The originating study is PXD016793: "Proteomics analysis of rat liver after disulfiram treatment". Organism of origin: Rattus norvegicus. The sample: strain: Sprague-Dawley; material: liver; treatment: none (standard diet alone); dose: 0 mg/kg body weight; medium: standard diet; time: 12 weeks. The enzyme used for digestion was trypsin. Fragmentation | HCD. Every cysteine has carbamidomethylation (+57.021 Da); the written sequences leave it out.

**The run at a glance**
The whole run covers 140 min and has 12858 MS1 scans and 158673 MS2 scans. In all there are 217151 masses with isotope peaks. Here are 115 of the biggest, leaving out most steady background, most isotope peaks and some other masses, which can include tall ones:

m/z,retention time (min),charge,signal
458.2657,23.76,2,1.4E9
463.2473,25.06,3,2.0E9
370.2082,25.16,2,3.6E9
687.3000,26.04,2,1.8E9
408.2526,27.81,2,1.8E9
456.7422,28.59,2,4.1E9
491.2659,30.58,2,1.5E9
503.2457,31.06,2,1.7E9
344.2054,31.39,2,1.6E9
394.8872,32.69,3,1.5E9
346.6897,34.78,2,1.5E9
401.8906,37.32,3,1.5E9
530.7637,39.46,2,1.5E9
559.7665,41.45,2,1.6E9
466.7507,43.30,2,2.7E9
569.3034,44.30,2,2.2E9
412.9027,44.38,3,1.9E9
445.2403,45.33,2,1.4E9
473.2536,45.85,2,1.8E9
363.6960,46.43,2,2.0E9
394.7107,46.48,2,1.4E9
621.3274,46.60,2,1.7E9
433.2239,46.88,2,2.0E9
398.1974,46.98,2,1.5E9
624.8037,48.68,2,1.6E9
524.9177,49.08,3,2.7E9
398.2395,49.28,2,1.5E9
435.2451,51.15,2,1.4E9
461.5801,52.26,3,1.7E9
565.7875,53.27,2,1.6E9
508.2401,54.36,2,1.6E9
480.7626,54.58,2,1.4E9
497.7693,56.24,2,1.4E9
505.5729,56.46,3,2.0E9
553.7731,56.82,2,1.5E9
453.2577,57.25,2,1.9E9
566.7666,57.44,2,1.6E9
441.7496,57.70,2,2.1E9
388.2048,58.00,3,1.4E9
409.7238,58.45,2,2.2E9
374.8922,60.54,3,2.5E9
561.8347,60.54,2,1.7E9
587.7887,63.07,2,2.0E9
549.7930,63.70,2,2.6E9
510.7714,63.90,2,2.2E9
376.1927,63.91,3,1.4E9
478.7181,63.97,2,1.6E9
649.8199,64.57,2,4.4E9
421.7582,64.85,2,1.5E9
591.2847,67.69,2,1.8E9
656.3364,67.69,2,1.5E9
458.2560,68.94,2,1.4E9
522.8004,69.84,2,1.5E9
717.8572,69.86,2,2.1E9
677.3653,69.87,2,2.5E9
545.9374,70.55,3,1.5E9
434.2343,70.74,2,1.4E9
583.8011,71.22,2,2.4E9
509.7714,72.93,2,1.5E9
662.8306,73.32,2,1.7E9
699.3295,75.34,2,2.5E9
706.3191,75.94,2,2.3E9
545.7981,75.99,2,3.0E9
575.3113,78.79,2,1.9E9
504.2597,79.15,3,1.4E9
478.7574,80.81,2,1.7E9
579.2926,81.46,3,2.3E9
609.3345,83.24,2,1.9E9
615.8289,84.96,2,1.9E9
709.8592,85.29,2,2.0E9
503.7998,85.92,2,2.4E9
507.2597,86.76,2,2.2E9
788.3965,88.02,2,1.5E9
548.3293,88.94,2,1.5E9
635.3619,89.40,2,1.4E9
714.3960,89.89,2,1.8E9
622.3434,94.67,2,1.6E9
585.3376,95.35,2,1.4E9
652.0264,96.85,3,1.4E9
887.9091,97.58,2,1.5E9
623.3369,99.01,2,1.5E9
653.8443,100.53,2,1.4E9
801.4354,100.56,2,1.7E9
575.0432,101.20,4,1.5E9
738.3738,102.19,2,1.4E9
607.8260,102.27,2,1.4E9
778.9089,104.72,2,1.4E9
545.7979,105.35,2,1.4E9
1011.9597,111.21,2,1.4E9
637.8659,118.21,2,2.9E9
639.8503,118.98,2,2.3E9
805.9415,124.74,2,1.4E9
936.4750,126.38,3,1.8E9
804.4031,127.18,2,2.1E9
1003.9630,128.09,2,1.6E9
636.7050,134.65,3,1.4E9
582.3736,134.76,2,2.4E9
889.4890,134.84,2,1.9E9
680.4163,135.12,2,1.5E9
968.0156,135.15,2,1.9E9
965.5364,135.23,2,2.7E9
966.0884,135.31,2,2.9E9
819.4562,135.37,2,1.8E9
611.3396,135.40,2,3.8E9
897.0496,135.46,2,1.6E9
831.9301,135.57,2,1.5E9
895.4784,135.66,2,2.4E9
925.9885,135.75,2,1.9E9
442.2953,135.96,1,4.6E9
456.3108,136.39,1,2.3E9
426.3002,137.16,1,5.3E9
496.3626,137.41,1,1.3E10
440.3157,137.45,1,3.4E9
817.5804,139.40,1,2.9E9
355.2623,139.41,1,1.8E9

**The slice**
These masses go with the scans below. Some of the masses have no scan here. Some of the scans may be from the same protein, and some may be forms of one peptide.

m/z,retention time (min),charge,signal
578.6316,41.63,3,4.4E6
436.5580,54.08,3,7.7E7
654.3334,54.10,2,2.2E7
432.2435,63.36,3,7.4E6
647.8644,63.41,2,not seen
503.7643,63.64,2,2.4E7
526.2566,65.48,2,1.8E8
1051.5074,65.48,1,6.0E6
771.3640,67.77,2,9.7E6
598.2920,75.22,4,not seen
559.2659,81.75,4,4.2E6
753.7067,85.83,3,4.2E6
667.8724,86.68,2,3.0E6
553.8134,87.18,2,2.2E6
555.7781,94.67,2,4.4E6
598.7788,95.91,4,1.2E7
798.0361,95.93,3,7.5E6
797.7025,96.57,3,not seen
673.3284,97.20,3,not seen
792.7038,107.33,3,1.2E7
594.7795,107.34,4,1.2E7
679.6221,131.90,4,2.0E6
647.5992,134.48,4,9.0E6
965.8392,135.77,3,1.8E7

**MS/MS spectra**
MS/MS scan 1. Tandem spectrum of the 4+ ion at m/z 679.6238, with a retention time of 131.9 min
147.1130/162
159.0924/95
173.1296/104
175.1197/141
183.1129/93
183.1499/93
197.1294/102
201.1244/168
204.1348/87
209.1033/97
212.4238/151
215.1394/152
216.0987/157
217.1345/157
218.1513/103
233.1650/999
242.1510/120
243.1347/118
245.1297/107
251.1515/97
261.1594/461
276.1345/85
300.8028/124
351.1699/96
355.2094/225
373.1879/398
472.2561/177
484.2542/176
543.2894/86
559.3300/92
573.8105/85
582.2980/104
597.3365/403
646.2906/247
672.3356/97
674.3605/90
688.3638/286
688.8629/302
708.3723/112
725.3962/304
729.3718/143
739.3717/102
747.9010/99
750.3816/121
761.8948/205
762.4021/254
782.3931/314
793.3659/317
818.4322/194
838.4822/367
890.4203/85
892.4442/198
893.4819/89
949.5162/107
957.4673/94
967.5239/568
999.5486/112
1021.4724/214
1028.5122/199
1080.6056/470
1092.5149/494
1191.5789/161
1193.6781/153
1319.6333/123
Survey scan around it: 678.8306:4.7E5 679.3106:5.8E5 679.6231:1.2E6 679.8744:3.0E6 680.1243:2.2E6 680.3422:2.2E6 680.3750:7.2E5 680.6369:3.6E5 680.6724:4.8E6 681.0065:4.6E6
Sequences that fit:
- KRHLTYAEFTQFLLEIQLEHAK - 0.99
Protein: Electrogenic aspartate/glutamate antiporter SLC25A13, mitochondrial (Slc25a13, F1LZW6)
Fragment matches: y1 (147.1130); y2-NH3 (201.1244); y2 (218.1513); y3 (355.2094); y4 (484.2542); b9²⁺ (573.8105); y5 (597.3365); b11²⁺ (688.3638); b11²⁺ iso1 (688.8629); y6-NH3 (708.3723); y6 (725.3962); b12²⁺ (761.8948); b12²⁺ iso1 (762.4021); b13²⁺ (818.4322); y7 (838.4822); y8-H2O (949.5162); y8 (967.5239); b8 (999.5486); y9 (1080.6056); y10 (1193.6781)
Likely interfering peptide: FLSQPFQVAEVFTGHM[Oxidation]GK [z=3] - y2 (204.1348); b2 (261.1594); y3 (351.1699); y7 (793.3659); y10 (1092.5149); y11 (1191.5789)

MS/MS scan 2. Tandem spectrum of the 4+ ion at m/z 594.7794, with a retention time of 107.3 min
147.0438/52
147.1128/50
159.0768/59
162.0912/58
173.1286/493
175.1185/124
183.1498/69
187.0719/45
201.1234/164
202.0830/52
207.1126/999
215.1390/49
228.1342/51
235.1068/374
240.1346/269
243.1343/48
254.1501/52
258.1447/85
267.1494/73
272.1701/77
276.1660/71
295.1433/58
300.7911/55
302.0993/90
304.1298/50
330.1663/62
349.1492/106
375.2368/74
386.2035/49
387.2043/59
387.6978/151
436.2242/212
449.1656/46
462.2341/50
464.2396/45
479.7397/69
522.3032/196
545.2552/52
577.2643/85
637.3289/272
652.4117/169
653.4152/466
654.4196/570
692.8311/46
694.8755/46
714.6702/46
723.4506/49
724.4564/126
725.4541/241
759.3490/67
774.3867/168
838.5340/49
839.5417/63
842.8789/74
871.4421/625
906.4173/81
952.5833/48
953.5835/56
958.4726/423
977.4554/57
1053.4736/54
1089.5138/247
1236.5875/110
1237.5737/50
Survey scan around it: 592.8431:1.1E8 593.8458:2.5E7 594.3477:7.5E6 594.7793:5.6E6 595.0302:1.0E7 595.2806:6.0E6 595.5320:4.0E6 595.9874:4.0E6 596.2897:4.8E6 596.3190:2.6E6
Sequences that fit:
- YASIEKN[Deamidated]GEFFMSPHDFVTR - 0.85
Protein: Electrogenic aspartate/glutamate antiporter SLC25A13, mitochondrial (Slc25a13, F1LZW6)
Fragment matches: int. AS (159.0768); int. SI-CO (173.1286); y1 (175.1185); int. GE (187.0719); int. SI (201.1234); a2 (207.1126); int. IE-CO (215.1390); b2 (235.1068); int. EK-H2O (240.1346); int. IE (243.1343); int. EK (258.1447); int. FF-CO (267.1494); y2 (276.1660); int. FF (295.1433); int. N[Deamidated]GE (302.0993); b3-H2O (304.1298); int. SIE (330.1663); y3 (375.2368); y6²⁺ (387.6978); y7²⁺ (436.2242); int. N[Deamidated]GEF (449.1656); y8²⁺ (479.7397); y4 (522.3032); y9²⁺ (545.2552); y5 (637.3289); y18³⁺ (714.6702); y6 (774.3867); y14²⁺ (842.8789); y7 (871.4421); y8 (958.4726); y9 (1089.5138); y10 (1236.5875)

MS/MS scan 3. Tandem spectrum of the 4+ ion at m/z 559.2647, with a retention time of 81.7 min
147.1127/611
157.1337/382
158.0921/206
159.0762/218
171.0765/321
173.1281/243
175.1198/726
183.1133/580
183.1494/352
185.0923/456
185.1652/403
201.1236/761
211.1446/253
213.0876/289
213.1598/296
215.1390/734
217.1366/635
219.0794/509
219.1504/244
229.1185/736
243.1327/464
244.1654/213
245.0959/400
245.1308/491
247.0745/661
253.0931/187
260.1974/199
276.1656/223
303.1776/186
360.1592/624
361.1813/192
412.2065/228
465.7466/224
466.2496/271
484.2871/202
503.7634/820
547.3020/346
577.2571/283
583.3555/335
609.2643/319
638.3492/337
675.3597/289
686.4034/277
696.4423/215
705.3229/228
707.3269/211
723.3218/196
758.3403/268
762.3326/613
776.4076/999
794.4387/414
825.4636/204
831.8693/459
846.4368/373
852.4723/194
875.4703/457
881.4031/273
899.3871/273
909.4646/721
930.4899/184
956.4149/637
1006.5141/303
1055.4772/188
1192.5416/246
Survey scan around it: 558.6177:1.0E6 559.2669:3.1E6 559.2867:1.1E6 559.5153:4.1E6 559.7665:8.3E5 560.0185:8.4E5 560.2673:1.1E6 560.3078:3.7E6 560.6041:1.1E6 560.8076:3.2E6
Sequences that fit:
- LDMLVFAHDHVGHGQSEGER - 0.99
Protein: Monoglyceride lipase (Mgll, Q8R431)
Fragment matches: y1-NH3 (158.0921); y1 (175.1198); a2 (201.1236); b2 (229.1185); b3 (360.1592); y3 (361.1813); y5 (577.2571); y6 (705.3229); y14²⁺ (758.3403); y7 (762.3326); y15²⁺ (831.8693); y16²⁺ (881.4031); y8 (899.3871); b8-H2O (909.4646); y9 (956.4149); y10 (1055.4772); y11 (1192.5416)

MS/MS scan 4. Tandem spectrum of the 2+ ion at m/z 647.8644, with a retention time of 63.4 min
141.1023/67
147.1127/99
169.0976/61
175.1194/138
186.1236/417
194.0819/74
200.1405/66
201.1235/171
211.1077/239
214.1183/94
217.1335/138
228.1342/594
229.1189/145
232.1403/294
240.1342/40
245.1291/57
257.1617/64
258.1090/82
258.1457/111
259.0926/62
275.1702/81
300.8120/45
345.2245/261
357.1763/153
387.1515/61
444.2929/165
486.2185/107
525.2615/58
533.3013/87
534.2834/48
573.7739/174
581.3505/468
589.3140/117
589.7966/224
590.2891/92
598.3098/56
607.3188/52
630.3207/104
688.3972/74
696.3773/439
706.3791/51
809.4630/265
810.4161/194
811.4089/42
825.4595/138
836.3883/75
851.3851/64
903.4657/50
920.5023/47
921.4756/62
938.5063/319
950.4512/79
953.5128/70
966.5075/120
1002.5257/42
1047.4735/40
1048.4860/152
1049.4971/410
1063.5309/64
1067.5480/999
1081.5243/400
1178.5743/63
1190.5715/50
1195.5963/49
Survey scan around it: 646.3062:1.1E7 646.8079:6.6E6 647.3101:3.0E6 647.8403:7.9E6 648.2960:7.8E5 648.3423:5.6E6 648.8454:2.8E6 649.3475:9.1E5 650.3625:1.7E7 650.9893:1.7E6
Sequences that fit:
- DLLQHVNTVQK - 0.90
Protein: Monoglyceride lipase (Mgll, Q8R431)
Fragment matches: y1 (147.1127); a2 (201.1235); b2-H2O (211.1077); b2 (229.1189); y2-H2O (257.1617); y2-NH3 (258.1457); y2 (275.1702); b5-H2O (589.3140); b5-NH3 (590.2891); b5 (607.3188); y6 (688.3972); b6 (706.3791); y7 (825.4595); b8-H2O (903.4657); b8 (921.4756); y8 (953.5128); b9-H2O (1002.5257)
Likely interfering peptide: VQEEIDHVIGR [z=2] - y1 (175.1194); b2 (228.1342); y2 (232.1403); y3 (345.2245); b3 (357.1763); y4 (444.2929); b4 (486.2185); y5 (581.3505); y6 (696.3773); y7 (809.4630); b7 (851.3851); y8 (938.5063); b8 (950.4512); y9 (1067.5480); y10 (1195.5963)

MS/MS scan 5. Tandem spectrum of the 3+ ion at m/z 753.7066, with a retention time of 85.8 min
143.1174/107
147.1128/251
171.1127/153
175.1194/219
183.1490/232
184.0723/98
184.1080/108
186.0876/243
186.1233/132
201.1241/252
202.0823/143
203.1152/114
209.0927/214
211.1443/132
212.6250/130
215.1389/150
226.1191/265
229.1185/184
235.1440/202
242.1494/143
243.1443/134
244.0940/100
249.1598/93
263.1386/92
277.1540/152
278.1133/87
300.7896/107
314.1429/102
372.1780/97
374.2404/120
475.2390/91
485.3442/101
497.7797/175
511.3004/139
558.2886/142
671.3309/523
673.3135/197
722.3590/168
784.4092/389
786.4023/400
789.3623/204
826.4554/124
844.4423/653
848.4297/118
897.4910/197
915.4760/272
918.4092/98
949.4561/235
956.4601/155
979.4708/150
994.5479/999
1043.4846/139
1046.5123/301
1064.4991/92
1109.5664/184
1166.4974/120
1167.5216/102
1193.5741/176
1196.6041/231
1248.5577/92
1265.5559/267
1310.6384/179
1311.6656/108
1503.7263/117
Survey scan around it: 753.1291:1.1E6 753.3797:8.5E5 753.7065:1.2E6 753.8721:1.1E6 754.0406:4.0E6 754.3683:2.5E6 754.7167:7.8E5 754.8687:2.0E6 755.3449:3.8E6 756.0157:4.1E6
Sequences that fit:
- NKSEVDLYNSDPLICHAGVK - 0.99
Protein: Monoglyceride lipase (Mgll, Q8R431)
Fragment matches: y1 (147.1128); int. PL-CO (183.1490); int. NS-H2O (184.0723); int. EV-CO (201.1241); int. NS (202.0823); int. PL (211.1443); b2-NH3 (226.1191); int. EV (229.1185); b2 (243.1443); int. LY-CO (249.1598); int. LY (277.1540); int. YN (278.1133); y4 (374.2404); b8²⁺ (475.2390); y9²⁺ (497.7797); y5 (511.3004); b5 (558.2886); y6 (671.3309); b6 (673.3135); y7 (784.4092); b7 (786.4023); y8 (897.4910); b8 (949.4561); y17-H2O²⁺ (956.4601); y9 (994.5479); y10 (1109.5664); y11 (1196.6041); b11-NH3 (1248.5577); b11 (1265.5559); y12 (1310.6384)

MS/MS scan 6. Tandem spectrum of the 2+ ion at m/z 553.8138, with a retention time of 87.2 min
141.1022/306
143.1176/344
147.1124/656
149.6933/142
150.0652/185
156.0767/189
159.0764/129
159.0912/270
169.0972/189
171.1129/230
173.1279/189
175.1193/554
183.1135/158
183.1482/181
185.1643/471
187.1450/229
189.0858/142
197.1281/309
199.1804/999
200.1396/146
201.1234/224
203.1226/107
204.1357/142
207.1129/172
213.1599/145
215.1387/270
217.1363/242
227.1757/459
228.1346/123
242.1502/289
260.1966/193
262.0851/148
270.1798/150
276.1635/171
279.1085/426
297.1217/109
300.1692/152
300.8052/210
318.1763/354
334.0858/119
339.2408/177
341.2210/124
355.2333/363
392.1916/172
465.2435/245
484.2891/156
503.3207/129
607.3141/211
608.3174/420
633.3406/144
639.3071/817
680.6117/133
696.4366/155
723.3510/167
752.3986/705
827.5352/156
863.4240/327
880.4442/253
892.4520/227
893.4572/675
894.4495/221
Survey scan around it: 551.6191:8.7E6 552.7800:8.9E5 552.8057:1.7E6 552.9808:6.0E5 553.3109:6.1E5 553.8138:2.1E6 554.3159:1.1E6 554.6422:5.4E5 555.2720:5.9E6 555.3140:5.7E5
Sequences that fit:
- LLQISSFNGK - 0.99
Protein: ubiquitinyl hydrolase 1 (Usp9x, A0A0G2K2C7)
Fragment matches: y1 (147.1124); a2 (199.1804); y2 (204.1357); b2 (227.1757); y3 (318.1763); b3 (355.2333); y4 (465.2435); y6 (639.3071); y7 (752.3986); y8-NH3 (863.4240); y8 (880.4442)

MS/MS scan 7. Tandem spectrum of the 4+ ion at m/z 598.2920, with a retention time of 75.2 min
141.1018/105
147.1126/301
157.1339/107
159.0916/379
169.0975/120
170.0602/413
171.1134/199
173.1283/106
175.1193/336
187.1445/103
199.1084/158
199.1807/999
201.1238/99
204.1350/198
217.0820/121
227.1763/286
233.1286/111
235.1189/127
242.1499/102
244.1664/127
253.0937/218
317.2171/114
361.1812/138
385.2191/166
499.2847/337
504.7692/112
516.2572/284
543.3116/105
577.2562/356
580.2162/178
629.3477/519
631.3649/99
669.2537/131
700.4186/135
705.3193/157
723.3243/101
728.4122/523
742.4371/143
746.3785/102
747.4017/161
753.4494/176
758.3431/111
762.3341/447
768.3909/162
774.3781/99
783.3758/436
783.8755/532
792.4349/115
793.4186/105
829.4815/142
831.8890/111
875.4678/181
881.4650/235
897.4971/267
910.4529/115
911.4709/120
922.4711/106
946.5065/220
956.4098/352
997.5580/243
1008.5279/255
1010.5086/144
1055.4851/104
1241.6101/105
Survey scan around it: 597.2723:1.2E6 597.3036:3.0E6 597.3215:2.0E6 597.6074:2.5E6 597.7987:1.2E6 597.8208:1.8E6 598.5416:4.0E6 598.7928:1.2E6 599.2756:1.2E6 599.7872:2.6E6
Relative to scan 3, this peptide measures about 156.11 Da heavier. Recurring here: that scan's y1, y3, y5, y6, y7, y9, y10 and y14²⁺. Shifted by that mass: scan 3's b2 to 385.2191 (b3 here), b3 to 516.2572 (b4 here).
Sequences that fit:
- RLDMLVFAHDHVGHGQSEGER - 0.99
Protein: Monoglyceride lipase (Mgll, Q8R431)
Fragment matches: y1 (175.1193); y3 (361.1812); b3 (385.2191); b4 (516.2572); y5 (577.2562); b5 (629.3477); a6 (700.4186); y6 (705.3193); b6 (728.4122); b13²⁺ (746.3785); y14²⁺ (758.3431); y7 (762.3341); b7 (875.4678); b8 (946.5065); y9 (956.4098); y10 (1055.4851)

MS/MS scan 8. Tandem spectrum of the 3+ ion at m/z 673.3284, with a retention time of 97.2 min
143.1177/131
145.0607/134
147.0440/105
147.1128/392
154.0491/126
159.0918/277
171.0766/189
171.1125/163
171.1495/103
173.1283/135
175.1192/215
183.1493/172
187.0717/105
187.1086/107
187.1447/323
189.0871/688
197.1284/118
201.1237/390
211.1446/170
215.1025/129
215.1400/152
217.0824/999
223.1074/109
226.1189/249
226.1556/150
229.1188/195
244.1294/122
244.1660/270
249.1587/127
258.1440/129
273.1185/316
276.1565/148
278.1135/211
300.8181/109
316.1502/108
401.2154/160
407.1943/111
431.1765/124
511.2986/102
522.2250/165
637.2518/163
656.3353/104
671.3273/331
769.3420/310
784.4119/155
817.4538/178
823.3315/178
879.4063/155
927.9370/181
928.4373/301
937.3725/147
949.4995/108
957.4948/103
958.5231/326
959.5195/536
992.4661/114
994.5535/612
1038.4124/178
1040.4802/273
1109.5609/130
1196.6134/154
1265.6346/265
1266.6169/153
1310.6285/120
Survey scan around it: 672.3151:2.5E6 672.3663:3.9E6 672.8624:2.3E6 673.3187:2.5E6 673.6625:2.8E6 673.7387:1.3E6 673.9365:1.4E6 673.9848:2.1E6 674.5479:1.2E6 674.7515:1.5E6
Sequences that fit:
- SEVDLYNSDPLICHAGVK with an M+1 precursor - 0.98
Protein: Monoglyceride lipase (Mgll, Q8R431)
Fragment matches: y1 (147.1128); a2 (189.0871); b2 (217.0824); b3 (316.1502); b4 (431.1765); y5 (511.2986); y6 (671.3273); y7 (784.4119); y9 (994.5535); y10 (1109.5609); y11 (1196.6134)

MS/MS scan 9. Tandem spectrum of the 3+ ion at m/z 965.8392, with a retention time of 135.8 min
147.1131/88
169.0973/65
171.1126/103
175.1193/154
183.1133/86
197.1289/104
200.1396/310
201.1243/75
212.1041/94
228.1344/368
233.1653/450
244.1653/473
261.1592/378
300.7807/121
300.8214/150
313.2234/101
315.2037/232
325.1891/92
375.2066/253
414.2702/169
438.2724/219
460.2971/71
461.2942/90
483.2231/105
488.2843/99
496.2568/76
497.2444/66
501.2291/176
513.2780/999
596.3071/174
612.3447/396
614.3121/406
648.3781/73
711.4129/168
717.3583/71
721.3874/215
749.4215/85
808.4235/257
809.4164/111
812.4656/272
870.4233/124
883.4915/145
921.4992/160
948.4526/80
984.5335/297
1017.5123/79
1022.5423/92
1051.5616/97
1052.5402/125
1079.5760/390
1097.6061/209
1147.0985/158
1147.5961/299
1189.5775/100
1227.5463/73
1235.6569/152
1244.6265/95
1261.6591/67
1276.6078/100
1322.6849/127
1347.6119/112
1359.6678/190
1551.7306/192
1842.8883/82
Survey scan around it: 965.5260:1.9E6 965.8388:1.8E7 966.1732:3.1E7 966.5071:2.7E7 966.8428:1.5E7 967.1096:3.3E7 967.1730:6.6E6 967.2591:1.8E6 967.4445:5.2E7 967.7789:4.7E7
Sequences that fit:
- LGAPVSSGLSDLFDLTSGVGTLSGSYVAPK - 0.99
Protein: AP-1 complex subunit beta-1 (Ap1b1, P52303)
Fragment matches: y1 (147.1131); b2 (171.1126); y2 (244.1653); y3 (315.2037); int. GAPV (325.1891); y4 (414.2702); b5 (438.2724); b7 (612.3447); y7 (721.3874); y8 (808.4235); y9 (921.4992); y10 (1022.5423); y11 (1079.5760); y13 (1235.6569); y14 (1322.6849); b14 (1359.6678)

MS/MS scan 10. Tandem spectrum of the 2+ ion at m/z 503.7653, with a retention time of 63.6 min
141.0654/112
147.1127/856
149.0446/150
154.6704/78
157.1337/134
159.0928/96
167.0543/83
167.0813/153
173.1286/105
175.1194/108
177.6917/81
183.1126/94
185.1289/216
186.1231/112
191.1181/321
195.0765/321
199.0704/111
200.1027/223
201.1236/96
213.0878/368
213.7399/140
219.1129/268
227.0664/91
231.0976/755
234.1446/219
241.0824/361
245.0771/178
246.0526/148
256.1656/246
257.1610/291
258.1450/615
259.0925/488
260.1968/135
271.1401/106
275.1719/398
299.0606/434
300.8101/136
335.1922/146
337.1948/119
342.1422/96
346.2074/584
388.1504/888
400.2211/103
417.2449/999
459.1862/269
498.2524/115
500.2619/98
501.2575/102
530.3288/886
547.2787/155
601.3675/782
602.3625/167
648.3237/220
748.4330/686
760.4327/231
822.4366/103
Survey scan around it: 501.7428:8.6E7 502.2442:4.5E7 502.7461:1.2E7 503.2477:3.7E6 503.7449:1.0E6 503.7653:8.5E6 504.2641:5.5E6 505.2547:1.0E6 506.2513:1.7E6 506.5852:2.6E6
Sequences that fit:
- EEFALAAQK - 0.99
Protein: Electrogenic aspartate/glutamate antiporter SLC25A13, mitochondrial (Slc25a13, F1LZW6)
Fragment matches: y1 (147.1127); int. AL-CO (157.1337); int. AL (185.1289); int. FA-CO (191.1181); int. AQ (200.1027); int. FA (219.1129); a2 (231.0976); b2-H2O (241.0824); int. ALA (256.1656); y2-H2O (257.1610); y2-NH3 (258.1450); b2 (259.0925); int. AAQ (271.1401); y2 (275.1719); y3 (346.2074); b3-H2O (388.1504); y4-NH3 (400.2211); y4 (417.2449); b4-H2O (459.1862); y5 (530.3288); y6 (601.3675); y7 (748.4330)

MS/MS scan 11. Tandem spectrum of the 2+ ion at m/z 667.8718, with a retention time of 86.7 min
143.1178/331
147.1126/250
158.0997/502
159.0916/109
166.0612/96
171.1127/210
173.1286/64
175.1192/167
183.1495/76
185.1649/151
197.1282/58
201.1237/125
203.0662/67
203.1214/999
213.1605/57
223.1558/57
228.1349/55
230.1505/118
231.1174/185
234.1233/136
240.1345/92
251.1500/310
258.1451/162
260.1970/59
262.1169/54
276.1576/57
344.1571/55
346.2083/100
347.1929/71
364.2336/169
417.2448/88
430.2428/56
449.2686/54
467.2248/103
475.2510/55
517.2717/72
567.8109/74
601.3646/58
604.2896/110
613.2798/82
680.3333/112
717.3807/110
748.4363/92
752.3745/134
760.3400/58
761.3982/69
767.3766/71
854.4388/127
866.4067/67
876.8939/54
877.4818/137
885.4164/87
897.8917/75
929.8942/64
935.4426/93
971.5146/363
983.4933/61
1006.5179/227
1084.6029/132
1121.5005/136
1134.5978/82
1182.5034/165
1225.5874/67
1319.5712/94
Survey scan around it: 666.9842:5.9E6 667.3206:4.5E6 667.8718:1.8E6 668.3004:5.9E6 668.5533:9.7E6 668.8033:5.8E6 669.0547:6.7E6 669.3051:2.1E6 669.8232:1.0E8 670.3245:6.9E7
Relative to scan 10, this peptide measures about 328.21 Da heavier. Recurring here: scan 10's y1, y3, y4, y6 and y7.
Sequences that fit:
- VTKEEFALAAQK - 0.99
Protein: Electrogenic aspartate/glutamate antiporter SLC25A13, mitochondrial (Slc25a13, F1LZW6)
Fragment matches: y1 (147.1126); a2 (173.1286); b2 (201.1237); y2-NH3 (258.1451); y3 (346.2083); y4 (417.2448); y8-H2O²⁺ (430.2428); y10²⁺ (567.8109); y6 (601.3646); y7 (748.4363); y8 (877.4818); b9-H2O (971.5146); y9 (1006.5179)

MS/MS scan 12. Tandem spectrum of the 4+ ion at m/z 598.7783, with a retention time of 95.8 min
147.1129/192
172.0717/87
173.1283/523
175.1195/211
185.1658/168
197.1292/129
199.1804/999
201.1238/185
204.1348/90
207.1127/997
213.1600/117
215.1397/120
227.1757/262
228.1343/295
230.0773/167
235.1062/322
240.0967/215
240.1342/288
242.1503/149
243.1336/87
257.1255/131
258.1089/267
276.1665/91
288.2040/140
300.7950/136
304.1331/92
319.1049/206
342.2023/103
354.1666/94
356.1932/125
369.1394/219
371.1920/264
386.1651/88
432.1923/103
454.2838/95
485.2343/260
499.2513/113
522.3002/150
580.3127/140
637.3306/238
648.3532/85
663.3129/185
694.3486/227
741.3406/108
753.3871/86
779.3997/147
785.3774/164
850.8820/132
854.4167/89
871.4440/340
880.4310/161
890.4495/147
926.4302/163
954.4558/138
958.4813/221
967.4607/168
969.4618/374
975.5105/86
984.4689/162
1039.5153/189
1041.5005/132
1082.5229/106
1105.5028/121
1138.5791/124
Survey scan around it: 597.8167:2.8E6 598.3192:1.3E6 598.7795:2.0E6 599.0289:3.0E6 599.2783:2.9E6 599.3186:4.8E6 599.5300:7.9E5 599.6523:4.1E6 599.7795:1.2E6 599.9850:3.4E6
Against scan 2, the neutral mass is about 16.00 Da heavier. Shared peaks include scan 2's b2, y1, y2, y4, y5, y7 and y8. Shifted by that mass, divided by the ion's charge: that scan's y9 to 1105.5028, y14²⁺ to 850.8820.
Sequences that fit:
- YASIEKN[Deamidated]GEFFM[Oxidation]SPHDFVTR - 0.90
Protein: Electrogenic aspartate/glutamate antiporter SLC25A13, mitochondrial (Slc25a13, F1LZW6)
Fragment matches: y1 (175.1195); a2 (207.1127); b2 (235.1062); y2 (276.1665); b3-H2O (304.1331); y4 (522.3002); y5 (637.3306); y14²⁺ (850.8820); y7-NH3 (854.4167); y7 (871.4440); y8 (958.4813); y9 (1105.5028)

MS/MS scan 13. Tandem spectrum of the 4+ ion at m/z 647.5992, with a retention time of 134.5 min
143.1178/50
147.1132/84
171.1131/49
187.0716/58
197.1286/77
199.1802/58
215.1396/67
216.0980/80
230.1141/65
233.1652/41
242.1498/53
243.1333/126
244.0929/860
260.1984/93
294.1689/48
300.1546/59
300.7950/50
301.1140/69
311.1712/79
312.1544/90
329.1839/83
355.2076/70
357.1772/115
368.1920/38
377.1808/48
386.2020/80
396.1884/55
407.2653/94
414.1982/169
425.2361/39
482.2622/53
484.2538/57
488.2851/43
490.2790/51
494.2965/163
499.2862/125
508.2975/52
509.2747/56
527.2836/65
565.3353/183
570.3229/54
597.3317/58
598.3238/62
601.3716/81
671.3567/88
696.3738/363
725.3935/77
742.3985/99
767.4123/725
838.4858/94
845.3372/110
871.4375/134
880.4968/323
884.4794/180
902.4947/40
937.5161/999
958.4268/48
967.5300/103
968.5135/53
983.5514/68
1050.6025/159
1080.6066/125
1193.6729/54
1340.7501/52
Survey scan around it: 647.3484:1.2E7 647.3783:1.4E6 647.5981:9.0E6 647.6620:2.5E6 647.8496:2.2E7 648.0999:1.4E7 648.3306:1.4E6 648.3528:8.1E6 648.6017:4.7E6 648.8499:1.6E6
Compared with scan 1, the neutral mass is about 128.10 Da lighter. Recurring here: scan 1's y3, y4, y5, y6, y7, y8, y9 and y10. Shifted by that mass: scan 1's b8 to 871.4375 (b7 here).
Sequences that fit:
- RHLTYAEFTQFLLEIQLEHAK - 0.99
Protein: Electrogenic aspartate/glutamate antiporter SLC25A13, mitochondrial (Slc25a13, F1LZW6)
Fragment matches: y1 (147.1132); b2 (294.1689); y3 (355.2076); y4 (484.2538); y12³⁺ (490.2790); b4 (508.2975); y5 (597.3317); b5 (671.3567); y6 (725.3935); b6 (742.3985); y7 (838.4858); b7 (871.4375); y8 (967.5300); y9 (1080.6066); y10 (1193.6729); y11 (1340.7501)
Likely interfering peptide: GGELGLAMASFLK [z=2] - b3 (244.0929); y2 (260.1984); b4 (357.1772); y3 (407.2653); b5 (414.1982); y4 (494.2965); b6 (527.2836); y5 (565.3353); y6 (696.3738); y7 (767.4123); y8 (880.4968); y9 (937.5161); y10 (1050.6025)

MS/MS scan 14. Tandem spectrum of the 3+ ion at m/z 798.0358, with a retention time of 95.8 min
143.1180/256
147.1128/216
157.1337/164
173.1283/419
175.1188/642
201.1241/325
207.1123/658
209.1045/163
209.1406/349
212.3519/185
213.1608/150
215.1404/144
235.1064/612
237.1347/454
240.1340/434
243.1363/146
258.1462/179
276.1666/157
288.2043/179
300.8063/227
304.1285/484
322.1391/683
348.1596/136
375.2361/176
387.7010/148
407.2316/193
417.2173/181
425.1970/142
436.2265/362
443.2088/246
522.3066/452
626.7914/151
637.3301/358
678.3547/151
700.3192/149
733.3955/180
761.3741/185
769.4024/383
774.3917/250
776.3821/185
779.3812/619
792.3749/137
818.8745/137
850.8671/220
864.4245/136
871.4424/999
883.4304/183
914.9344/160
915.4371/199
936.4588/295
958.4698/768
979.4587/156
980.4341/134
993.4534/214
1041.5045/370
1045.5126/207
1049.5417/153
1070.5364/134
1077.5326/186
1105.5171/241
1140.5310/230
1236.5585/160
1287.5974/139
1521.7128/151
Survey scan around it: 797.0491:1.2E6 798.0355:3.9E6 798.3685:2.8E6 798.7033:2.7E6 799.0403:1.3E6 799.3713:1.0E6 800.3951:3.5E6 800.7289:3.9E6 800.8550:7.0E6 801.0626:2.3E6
The same neutral mass as scan 12, at another charge and at about the same time. Recurring here: scan 12's y1, y2, y4, y5, y7, y8, y9 and y14²⁺.
Sequences that fit:
- YASIEKN[Deamidated]GEFFM[Oxidation]SPHDFVTR - 0.95
Protein: Electrogenic aspartate/glutamate antiporter SLC25A13, mitochondrial (Slc25a13, F1LZW6)
Fragment matches: int. SI-CO (173.1283); y1 (175.1188); int. SI (201.1241); a2 (207.1123); int. IE-CO (215.1404); b2 (235.1064); int. EK-H2O (240.1340); int. IE (243.1363); int. EK (258.1462); y2 (276.1666); b3-H2O (304.1285); b3 (322.1391); y3 (375.2361); y6²⁺ (387.7010); b4-H2O (417.2173); y7²⁺ (436.2265); y4 (522.3066); y10²⁺ (626.7914); y5 (637.3301); y11²⁺ (700.3192); y6 (774.3917); precursor-NH3³⁺ (792.3749); y14-CH4SO²⁺ (818.8745); y14²⁺ (850.8671); b8 (864.4245); y7 (871.4424); y15²⁺ (914.9344); y15²⁺ iso1 (915.4371); y8 (958.4698); y16²⁺ (979.4587); b9 (993.4534); y9 (1105.5171); b10 (1140.5310); b11 (1287.5974); y13-CH4SO (1521.7128)

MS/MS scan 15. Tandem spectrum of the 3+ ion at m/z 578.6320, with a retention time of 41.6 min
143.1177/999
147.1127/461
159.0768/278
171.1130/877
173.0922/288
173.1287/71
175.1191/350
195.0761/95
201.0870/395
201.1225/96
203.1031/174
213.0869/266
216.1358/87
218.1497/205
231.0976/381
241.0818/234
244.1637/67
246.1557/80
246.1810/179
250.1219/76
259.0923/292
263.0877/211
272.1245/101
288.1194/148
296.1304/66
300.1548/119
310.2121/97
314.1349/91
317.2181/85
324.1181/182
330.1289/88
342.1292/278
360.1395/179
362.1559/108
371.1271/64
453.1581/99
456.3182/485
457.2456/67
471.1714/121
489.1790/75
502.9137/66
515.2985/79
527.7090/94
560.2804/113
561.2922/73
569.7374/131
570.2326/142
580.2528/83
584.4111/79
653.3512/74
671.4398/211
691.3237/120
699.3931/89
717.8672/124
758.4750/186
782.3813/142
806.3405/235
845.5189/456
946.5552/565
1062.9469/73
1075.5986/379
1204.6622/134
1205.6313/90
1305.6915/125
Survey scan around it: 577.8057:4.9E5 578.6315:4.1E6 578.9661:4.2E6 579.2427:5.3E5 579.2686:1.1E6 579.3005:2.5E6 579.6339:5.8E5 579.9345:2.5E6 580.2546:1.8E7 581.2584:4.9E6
Sequences that fit:
- VAEETEETSSSKPLVK - 0.99
Protein: Craniofacial development protein 1 (Cfdp1, Q75UQ2)
Fragment matches: a2 (143.1177); y1 (147.1127); b2 (171.1130); int. AE-CO (173.0922); int. AE (201.0870); int. ET-CO (203.1031); int. ET-H2O (213.0869); int. SK (216.1358); int. ET (231.0976); int. EE-H2O (241.0818); y2 (246.1810); int. EE (259.0923); b3 (300.1548); int. PLV (310.2121); int. AEE (330.1289); int. EET-H2O (342.1292); int. EET (360.1395); y4 (456.3182); int. EETE (489.1790); y5 (584.4111); y12²⁺ (653.3512); y6 (671.4398); y13²⁺ (717.8672); y7 (758.4750); y14²⁺ (782.3813); y8 (845.5189); y9 (946.5552); y10 (1075.5986); y12 (1305.6915)

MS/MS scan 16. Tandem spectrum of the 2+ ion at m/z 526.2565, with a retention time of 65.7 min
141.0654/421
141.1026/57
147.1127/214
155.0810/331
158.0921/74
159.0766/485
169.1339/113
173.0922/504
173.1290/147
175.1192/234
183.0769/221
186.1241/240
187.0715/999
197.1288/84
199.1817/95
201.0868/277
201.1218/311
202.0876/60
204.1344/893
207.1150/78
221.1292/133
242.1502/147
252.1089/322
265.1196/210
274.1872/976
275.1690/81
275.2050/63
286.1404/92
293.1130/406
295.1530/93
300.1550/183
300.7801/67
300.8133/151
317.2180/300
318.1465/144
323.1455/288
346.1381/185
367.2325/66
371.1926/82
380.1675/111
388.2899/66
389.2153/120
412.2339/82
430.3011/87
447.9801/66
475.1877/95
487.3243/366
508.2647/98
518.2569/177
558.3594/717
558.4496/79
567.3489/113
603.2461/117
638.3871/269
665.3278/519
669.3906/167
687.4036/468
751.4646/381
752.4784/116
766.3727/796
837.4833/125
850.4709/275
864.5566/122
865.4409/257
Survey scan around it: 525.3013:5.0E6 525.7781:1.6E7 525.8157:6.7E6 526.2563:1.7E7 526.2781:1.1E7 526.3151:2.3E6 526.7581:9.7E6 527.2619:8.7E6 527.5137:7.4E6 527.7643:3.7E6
Sequences that fit:
- GEVTFEDVR - 0.99
Protein: Electrogenic aspartate/glutamate antiporter SLC25A13, mitochondrial (Slc25a13, F1LZW6)
Fragment matches: y1-NH3 (158.0921); a2 (159.0766); y1 (175.1192); b2 (187.0715); y2 (274.1872); b3 (286.1404); y3 (389.2153); y4 (518.2569); y5 (665.3278); y6 (766.3727); y7 (865.4409)

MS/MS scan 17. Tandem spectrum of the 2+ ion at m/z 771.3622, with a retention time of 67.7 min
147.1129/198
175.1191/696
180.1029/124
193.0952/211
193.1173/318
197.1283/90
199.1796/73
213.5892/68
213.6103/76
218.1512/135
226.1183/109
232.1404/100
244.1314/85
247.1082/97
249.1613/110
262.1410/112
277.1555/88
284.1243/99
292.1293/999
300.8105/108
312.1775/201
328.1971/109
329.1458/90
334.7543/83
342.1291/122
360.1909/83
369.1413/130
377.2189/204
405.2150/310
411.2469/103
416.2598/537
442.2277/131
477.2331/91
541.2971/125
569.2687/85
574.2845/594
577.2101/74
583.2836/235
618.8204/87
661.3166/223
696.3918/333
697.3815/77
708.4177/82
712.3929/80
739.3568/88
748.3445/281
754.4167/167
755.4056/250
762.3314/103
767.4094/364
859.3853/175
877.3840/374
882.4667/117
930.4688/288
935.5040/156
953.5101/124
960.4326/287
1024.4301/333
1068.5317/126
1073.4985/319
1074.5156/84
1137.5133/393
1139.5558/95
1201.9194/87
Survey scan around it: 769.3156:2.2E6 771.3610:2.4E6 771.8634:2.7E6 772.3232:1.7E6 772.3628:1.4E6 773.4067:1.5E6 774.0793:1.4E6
Sequences that fit:
- GAYLLM[Oxidation]ESSPSQDK - 0.99
Protein: Monoglyceride lipase (Mgll, Q8R431)
Fragment matches: y1 (147.1129); y2-H2O (244.1314); y2 (262.1410); b3 (292.1293); a4 (377.2189); b4 (405.2150); y4 (477.2331); y10²⁺ (569.2687); y5 (574.2845); y6 (661.3166); y7 (748.3445); y8-H2O (859.3853); y8 (877.3840); y9-CH4SO (960.4326); y9 (1024.4301); y10 (1137.5133)

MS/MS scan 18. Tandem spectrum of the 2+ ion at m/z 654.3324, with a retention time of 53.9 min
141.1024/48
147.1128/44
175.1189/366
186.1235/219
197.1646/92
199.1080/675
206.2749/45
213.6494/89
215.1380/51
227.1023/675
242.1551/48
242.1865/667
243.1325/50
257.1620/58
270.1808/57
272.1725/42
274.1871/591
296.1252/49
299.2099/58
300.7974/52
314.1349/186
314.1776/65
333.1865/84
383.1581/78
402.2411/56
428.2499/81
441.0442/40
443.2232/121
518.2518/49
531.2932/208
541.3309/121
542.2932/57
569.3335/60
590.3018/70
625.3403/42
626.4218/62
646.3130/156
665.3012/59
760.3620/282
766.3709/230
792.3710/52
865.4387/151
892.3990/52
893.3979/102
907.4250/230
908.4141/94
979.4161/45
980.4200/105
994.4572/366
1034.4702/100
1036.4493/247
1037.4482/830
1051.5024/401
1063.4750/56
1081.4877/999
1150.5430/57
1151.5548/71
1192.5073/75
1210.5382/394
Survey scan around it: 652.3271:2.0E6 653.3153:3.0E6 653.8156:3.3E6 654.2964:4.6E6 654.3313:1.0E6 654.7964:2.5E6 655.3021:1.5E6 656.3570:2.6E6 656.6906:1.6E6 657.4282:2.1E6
Relative to scan 16, this peptide measures about 256.15 Da heavier. The peaks in common include that scan's y1, y2, y4, y6 and y7. Moved by the same mass: scan 16's b2 to 443.2232 (b5 here), b3 to 542.2932 (b6 here).
Sequences that fit:
- AGKGEVTFEDVR - 0.99
Protein: Electrogenic aspartate/glutamate antiporter SLC25A13, mitochondrial (Slc25a13, F1LZW6)
Fragment matches: y1 (175.1189); b3 (257.1620); y2 (274.1871); b4 (314.1776); b5 (443.2232); y4 (518.2518); b6 (542.2932); y10²⁺ (590.3018); y6 (766.3709); y7 (865.4387); b10 (1034.4702); y9 (1051.5024)

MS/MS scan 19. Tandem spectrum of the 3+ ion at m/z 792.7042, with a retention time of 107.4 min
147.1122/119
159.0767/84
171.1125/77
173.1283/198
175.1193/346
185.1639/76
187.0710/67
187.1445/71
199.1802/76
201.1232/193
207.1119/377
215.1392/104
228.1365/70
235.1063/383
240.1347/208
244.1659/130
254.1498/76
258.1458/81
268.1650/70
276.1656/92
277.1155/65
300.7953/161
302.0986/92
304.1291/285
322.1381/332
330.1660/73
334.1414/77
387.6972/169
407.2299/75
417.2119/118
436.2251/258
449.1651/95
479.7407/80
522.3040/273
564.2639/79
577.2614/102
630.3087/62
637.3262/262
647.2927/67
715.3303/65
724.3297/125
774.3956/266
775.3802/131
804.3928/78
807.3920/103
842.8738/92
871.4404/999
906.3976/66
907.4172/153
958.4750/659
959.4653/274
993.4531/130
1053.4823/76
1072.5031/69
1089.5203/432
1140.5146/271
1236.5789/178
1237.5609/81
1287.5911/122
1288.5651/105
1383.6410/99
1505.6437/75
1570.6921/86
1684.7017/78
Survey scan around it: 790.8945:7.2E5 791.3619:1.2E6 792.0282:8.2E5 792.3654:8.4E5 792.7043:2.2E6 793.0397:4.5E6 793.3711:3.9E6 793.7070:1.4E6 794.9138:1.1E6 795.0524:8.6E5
Same neutral mass as scan 2, at another charge and at about the same time. Recurring here: that scan's y6²⁺, y7, y7²⁺, y8, y8²⁺, y9, y10 and y14²⁺.
Sequences that fit:
- YASIEKN[Deamidated]GEFFMSPHDFVTR - 0.95
Protein: Electrogenic aspartate/glutamate antiporter SLC25A13, mitochondrial (Slc25a13, F1LZW6)
Fragment matches: int. AS (159.0767); int. SI-CO (173.1283); y1 (175.1193); int. GE (187.0710); int. SI (201.1232); a2 (207.1119); b2 (235.1063); int. EK-H2O (240.1347); int. EK (258.1458); y2 (276.1656); int. EF (277.1155); int. N[Deamidated]GE (302.0986); b3-H2O (304.1291); b3 (322.1381); int. SIE (330.1660); int. GEF (334.1414); y6²⁺ (387.6972); b4-H2O (417.2119); y7²⁺ (436.2251); int. N[Deamidated]GEF (449.1651); y8²⁺ (479.7407); y4 (522.3040); b5 (564.2639); y5 (637.3262); y6 (774.3956); b7 (807.3920); y14²⁺ (842.8738); y7 (871.4404); y8 (958.4750); b9 (993.4531); y9-NH3 (1072.5031); y9 (1089.5203); b10 (1140.5146); y10 (1236.5789); b11 (1287.5911); y11 (1383.6410); b13 (1505.6437)

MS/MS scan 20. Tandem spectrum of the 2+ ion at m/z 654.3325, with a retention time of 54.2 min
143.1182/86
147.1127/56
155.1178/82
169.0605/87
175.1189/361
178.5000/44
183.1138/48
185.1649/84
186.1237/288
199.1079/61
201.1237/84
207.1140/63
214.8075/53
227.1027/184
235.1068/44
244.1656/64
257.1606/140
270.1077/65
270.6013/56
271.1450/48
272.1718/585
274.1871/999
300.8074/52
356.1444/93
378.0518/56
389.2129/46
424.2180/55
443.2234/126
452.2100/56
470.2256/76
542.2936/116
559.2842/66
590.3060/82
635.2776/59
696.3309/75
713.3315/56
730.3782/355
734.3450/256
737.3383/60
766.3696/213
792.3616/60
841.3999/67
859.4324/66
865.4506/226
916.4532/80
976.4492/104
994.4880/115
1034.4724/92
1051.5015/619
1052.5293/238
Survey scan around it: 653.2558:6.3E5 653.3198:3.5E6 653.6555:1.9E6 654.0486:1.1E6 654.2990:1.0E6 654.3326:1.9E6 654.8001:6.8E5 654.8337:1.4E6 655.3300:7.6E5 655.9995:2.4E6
Same precursor as scan 18 and at about the same time. The peaks in common include that scan's b6, b10, y1, y2, y6, y7, y9 and y10²⁺.
Sequences that fit:
- AGKGEVTFEDVR - 0.99
Protein: Electrogenic aspartate/glutamate antiporter SLC25A13, mitochondrial (Slc25a13, F1LZW6)
Fragment matches: y1 (175.1189); int. VT-H2O (183.1138); int. GK (186.1237); int. VT (201.1237); b3 (257.1606); y2 (274.1871); y3 (389.2129); y7-H2O²⁺ (424.2180); b5 (443.2234); b6 (542.2936); y10²⁺ (590.3060); y6 (766.3696); y7 (865.4506); y8 (994.4880); b10 (1034.4724); y9 (1051.5015)

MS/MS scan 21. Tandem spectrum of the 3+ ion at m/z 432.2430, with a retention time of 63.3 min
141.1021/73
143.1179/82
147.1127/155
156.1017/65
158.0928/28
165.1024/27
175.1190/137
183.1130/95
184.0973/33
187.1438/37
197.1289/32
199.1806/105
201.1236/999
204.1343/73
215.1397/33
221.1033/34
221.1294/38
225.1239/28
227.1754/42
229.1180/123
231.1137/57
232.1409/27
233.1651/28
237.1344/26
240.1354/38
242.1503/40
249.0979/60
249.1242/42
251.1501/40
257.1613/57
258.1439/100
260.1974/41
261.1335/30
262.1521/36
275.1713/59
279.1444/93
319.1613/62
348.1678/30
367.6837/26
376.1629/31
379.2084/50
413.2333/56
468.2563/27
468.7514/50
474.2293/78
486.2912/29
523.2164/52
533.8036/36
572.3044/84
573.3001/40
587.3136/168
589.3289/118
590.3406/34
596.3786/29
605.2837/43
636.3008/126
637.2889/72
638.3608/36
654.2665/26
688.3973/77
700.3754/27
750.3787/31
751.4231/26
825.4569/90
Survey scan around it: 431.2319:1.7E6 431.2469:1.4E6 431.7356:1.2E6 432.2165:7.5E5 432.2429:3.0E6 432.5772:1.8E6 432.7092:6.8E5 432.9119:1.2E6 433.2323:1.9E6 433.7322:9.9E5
The same neutral mass as scan 4, at another charge and at about the same time. The peaks in common include that scan's b2, y1, y2, y6 and y7.
Sequences that fit:
- DLLQHVNTVQK - 0.99
Protein: Monoglyceride lipase (Mgll, Q8R431)
Fragment matches: y1 (147.1127); int. LL-CO (199.1806); a2 (201.1236); int. LL (227.1754); b2 (229.1180); int. HV (237.1344); int. LQ (242.1503); y2-H2O (257.1613); y2-NH3 (258.1439); y2 (275.1713); int. LQH (379.2084); y7²⁺ (413.2333); y8-H2O²⁺ (468.2563); y8-NH3²⁺ (468.7514); y9²⁺ (533.8036); y5-NH3 (572.3044); y5 (589.3289); y10²⁺ (590.3406); y6 (688.3973); y7 (825.4569)

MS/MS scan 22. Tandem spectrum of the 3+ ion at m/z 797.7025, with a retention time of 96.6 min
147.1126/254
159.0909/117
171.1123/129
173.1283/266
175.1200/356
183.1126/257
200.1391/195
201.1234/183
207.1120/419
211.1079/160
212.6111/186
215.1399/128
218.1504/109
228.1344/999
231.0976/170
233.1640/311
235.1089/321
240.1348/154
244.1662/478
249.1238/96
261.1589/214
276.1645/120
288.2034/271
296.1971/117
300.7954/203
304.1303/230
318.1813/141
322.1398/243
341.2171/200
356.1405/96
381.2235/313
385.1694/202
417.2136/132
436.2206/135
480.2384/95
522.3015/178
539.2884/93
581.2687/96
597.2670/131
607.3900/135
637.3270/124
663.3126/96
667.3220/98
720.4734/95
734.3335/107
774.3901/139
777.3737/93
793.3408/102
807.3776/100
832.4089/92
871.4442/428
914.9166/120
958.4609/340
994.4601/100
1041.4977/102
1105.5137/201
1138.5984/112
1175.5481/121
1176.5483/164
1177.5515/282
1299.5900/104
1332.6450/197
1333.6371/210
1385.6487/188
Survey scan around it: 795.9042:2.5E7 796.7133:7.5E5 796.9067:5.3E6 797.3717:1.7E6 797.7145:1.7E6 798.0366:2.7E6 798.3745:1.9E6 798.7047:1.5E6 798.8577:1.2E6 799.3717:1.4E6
Relative to scan 12, this peptide measures about 1.00 Da lighter. The peaks in common include scan 12's b2, y1, y2, y4, y5, y7, y8 and y9.
Sequences that fit:
- YASIEKNGEFFM[Oxidation]SPHDFVTR - 0.90
Protein: Electrogenic aspartate/glutamate antiporter SLC25A13, mitochondrial (Slc25a13, F1LZW6)
Fragment matches: y1 (175.1200); a2 (207.1120); b2 (235.1089); y2 (276.1645); b3-H2O (304.1303); b3 (322.1398); b4-H2O (417.2136); y7²⁺ (436.2206); y4 (522.3015); y5 (637.3270); y6 (774.3901); y7 (871.4442); y8 (958.4609); y9 (1105.5137)

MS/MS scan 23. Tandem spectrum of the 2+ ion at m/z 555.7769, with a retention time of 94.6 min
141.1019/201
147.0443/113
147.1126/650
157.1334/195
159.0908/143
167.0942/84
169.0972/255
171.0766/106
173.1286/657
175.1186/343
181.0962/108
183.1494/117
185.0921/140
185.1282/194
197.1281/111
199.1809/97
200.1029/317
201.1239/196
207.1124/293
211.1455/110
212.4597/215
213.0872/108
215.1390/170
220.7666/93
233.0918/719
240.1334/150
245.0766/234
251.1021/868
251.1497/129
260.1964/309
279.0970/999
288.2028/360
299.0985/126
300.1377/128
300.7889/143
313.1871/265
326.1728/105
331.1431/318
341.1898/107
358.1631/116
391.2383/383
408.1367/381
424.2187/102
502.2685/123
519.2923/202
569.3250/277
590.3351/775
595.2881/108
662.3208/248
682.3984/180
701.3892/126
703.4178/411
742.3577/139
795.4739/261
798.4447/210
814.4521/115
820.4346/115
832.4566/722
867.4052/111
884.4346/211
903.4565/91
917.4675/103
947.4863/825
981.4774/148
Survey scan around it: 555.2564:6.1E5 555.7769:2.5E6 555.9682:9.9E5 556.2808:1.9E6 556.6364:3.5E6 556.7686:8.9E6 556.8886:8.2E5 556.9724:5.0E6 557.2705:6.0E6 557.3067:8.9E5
Sequences that fit:
- YDELAQMLK - 0.99
Protein: Monoglyceride lipase (Mgll, Q8R431)
Fragment matches: y1 (147.1126); int. LA-CO (157.1334); int. LA (185.1282); int. AQ (200.1029); int. DE (245.0766); a2 (251.1021); y2 (260.1964); b2 (279.0970); int. LAQ (313.1871); int. AQM (331.1431); int. DEL (358.1631); y3 (391.2383); b3 (408.1367); y4-NH3 (502.2685); y4 (519.2923); y5 (590.3351); y6 (703.4178); y7-H2O (814.4521); y7 (832.4566); y8 (947.4863)

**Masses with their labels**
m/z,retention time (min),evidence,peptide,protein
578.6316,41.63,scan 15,VAEETEETSSSKPLVK,Cfdp1
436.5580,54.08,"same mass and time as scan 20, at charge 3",AGKGEVTFEDVR,Slc25a13
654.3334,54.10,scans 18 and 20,AGKGEVTFEDVR,Slc25a13
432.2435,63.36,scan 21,DLLQHVNTVQK,Mgll
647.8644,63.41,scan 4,DLLQHVNTVQK,Mgll
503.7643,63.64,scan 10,EEFALAAQK,Slc25a13
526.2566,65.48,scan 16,GEVTFEDVR,Slc25a13
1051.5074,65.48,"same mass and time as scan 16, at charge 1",GEVTFEDVR,Slc25a13
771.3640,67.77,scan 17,GAYLLM[Oxidation]ESSPSQDK,Mgll
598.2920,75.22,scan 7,RLDMLVFAHDHVGHGQSEGER,Mgll
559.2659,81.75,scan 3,LDMLVFAHDHVGHGQSEGER,Mgll
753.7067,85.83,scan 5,NKSEVDLYNSDPLICHAGVK,Mgll
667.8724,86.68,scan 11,VTKEEFALAAQK,Slc25a13
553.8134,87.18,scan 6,LLQISSFNGK,Usp9x
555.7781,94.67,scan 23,YDELAQMLK,Mgll
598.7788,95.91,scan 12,YASIEKN[Deamidated]GEFFM[Oxidation]SPHDFVTR,Slc25a13
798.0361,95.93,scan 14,YASIEKN[Deamidated]GEFFM[Oxidation]SPHDFVTR,Slc25a13
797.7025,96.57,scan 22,YASIEKNGEFFM[Oxidation]SPHDFVTR,Slc25a13
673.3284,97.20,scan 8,SEVDLYNSDPLICHAGVK with an M+1 precursor,Mgll
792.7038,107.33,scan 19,YASIEKN[Deamidated]GEFFMSPHDFVTR,Slc25a13
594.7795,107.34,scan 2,YASIEKN[Deamidated]GEFFMSPHDFVTR,Slc25a13
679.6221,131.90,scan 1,KRHLTYAEFTQFLLEIQLEHAK,Slc25a13
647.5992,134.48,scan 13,RHLTYAEFTQFLLEIQLEHAK,Slc25a13
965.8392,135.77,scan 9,LGAPVSSGLSDLFDLTSGVGTLSGSYVAPK,Ap1b1

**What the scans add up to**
- Scans 1, 2, 10, 11, 12, 13, 14, 16, 18, 19, 20 and 22: 7 peptides of Electrogenic aspartate/glutamate antiporter SLC25A13, mitochondrial (Slc25a13, F1LZW6). These scans cover residues 24-43, 102-113, 143-164 and 249-260 of its 676 residues.
- Scans 3, 4, 5, 7, 8, 17, 21 and 23: 7 peptides of Monoglyceride lipase (Mgll, Q8R431). These scans cover residues 58-87, 99-109, 187-206 and 246-259 of its 303 residues.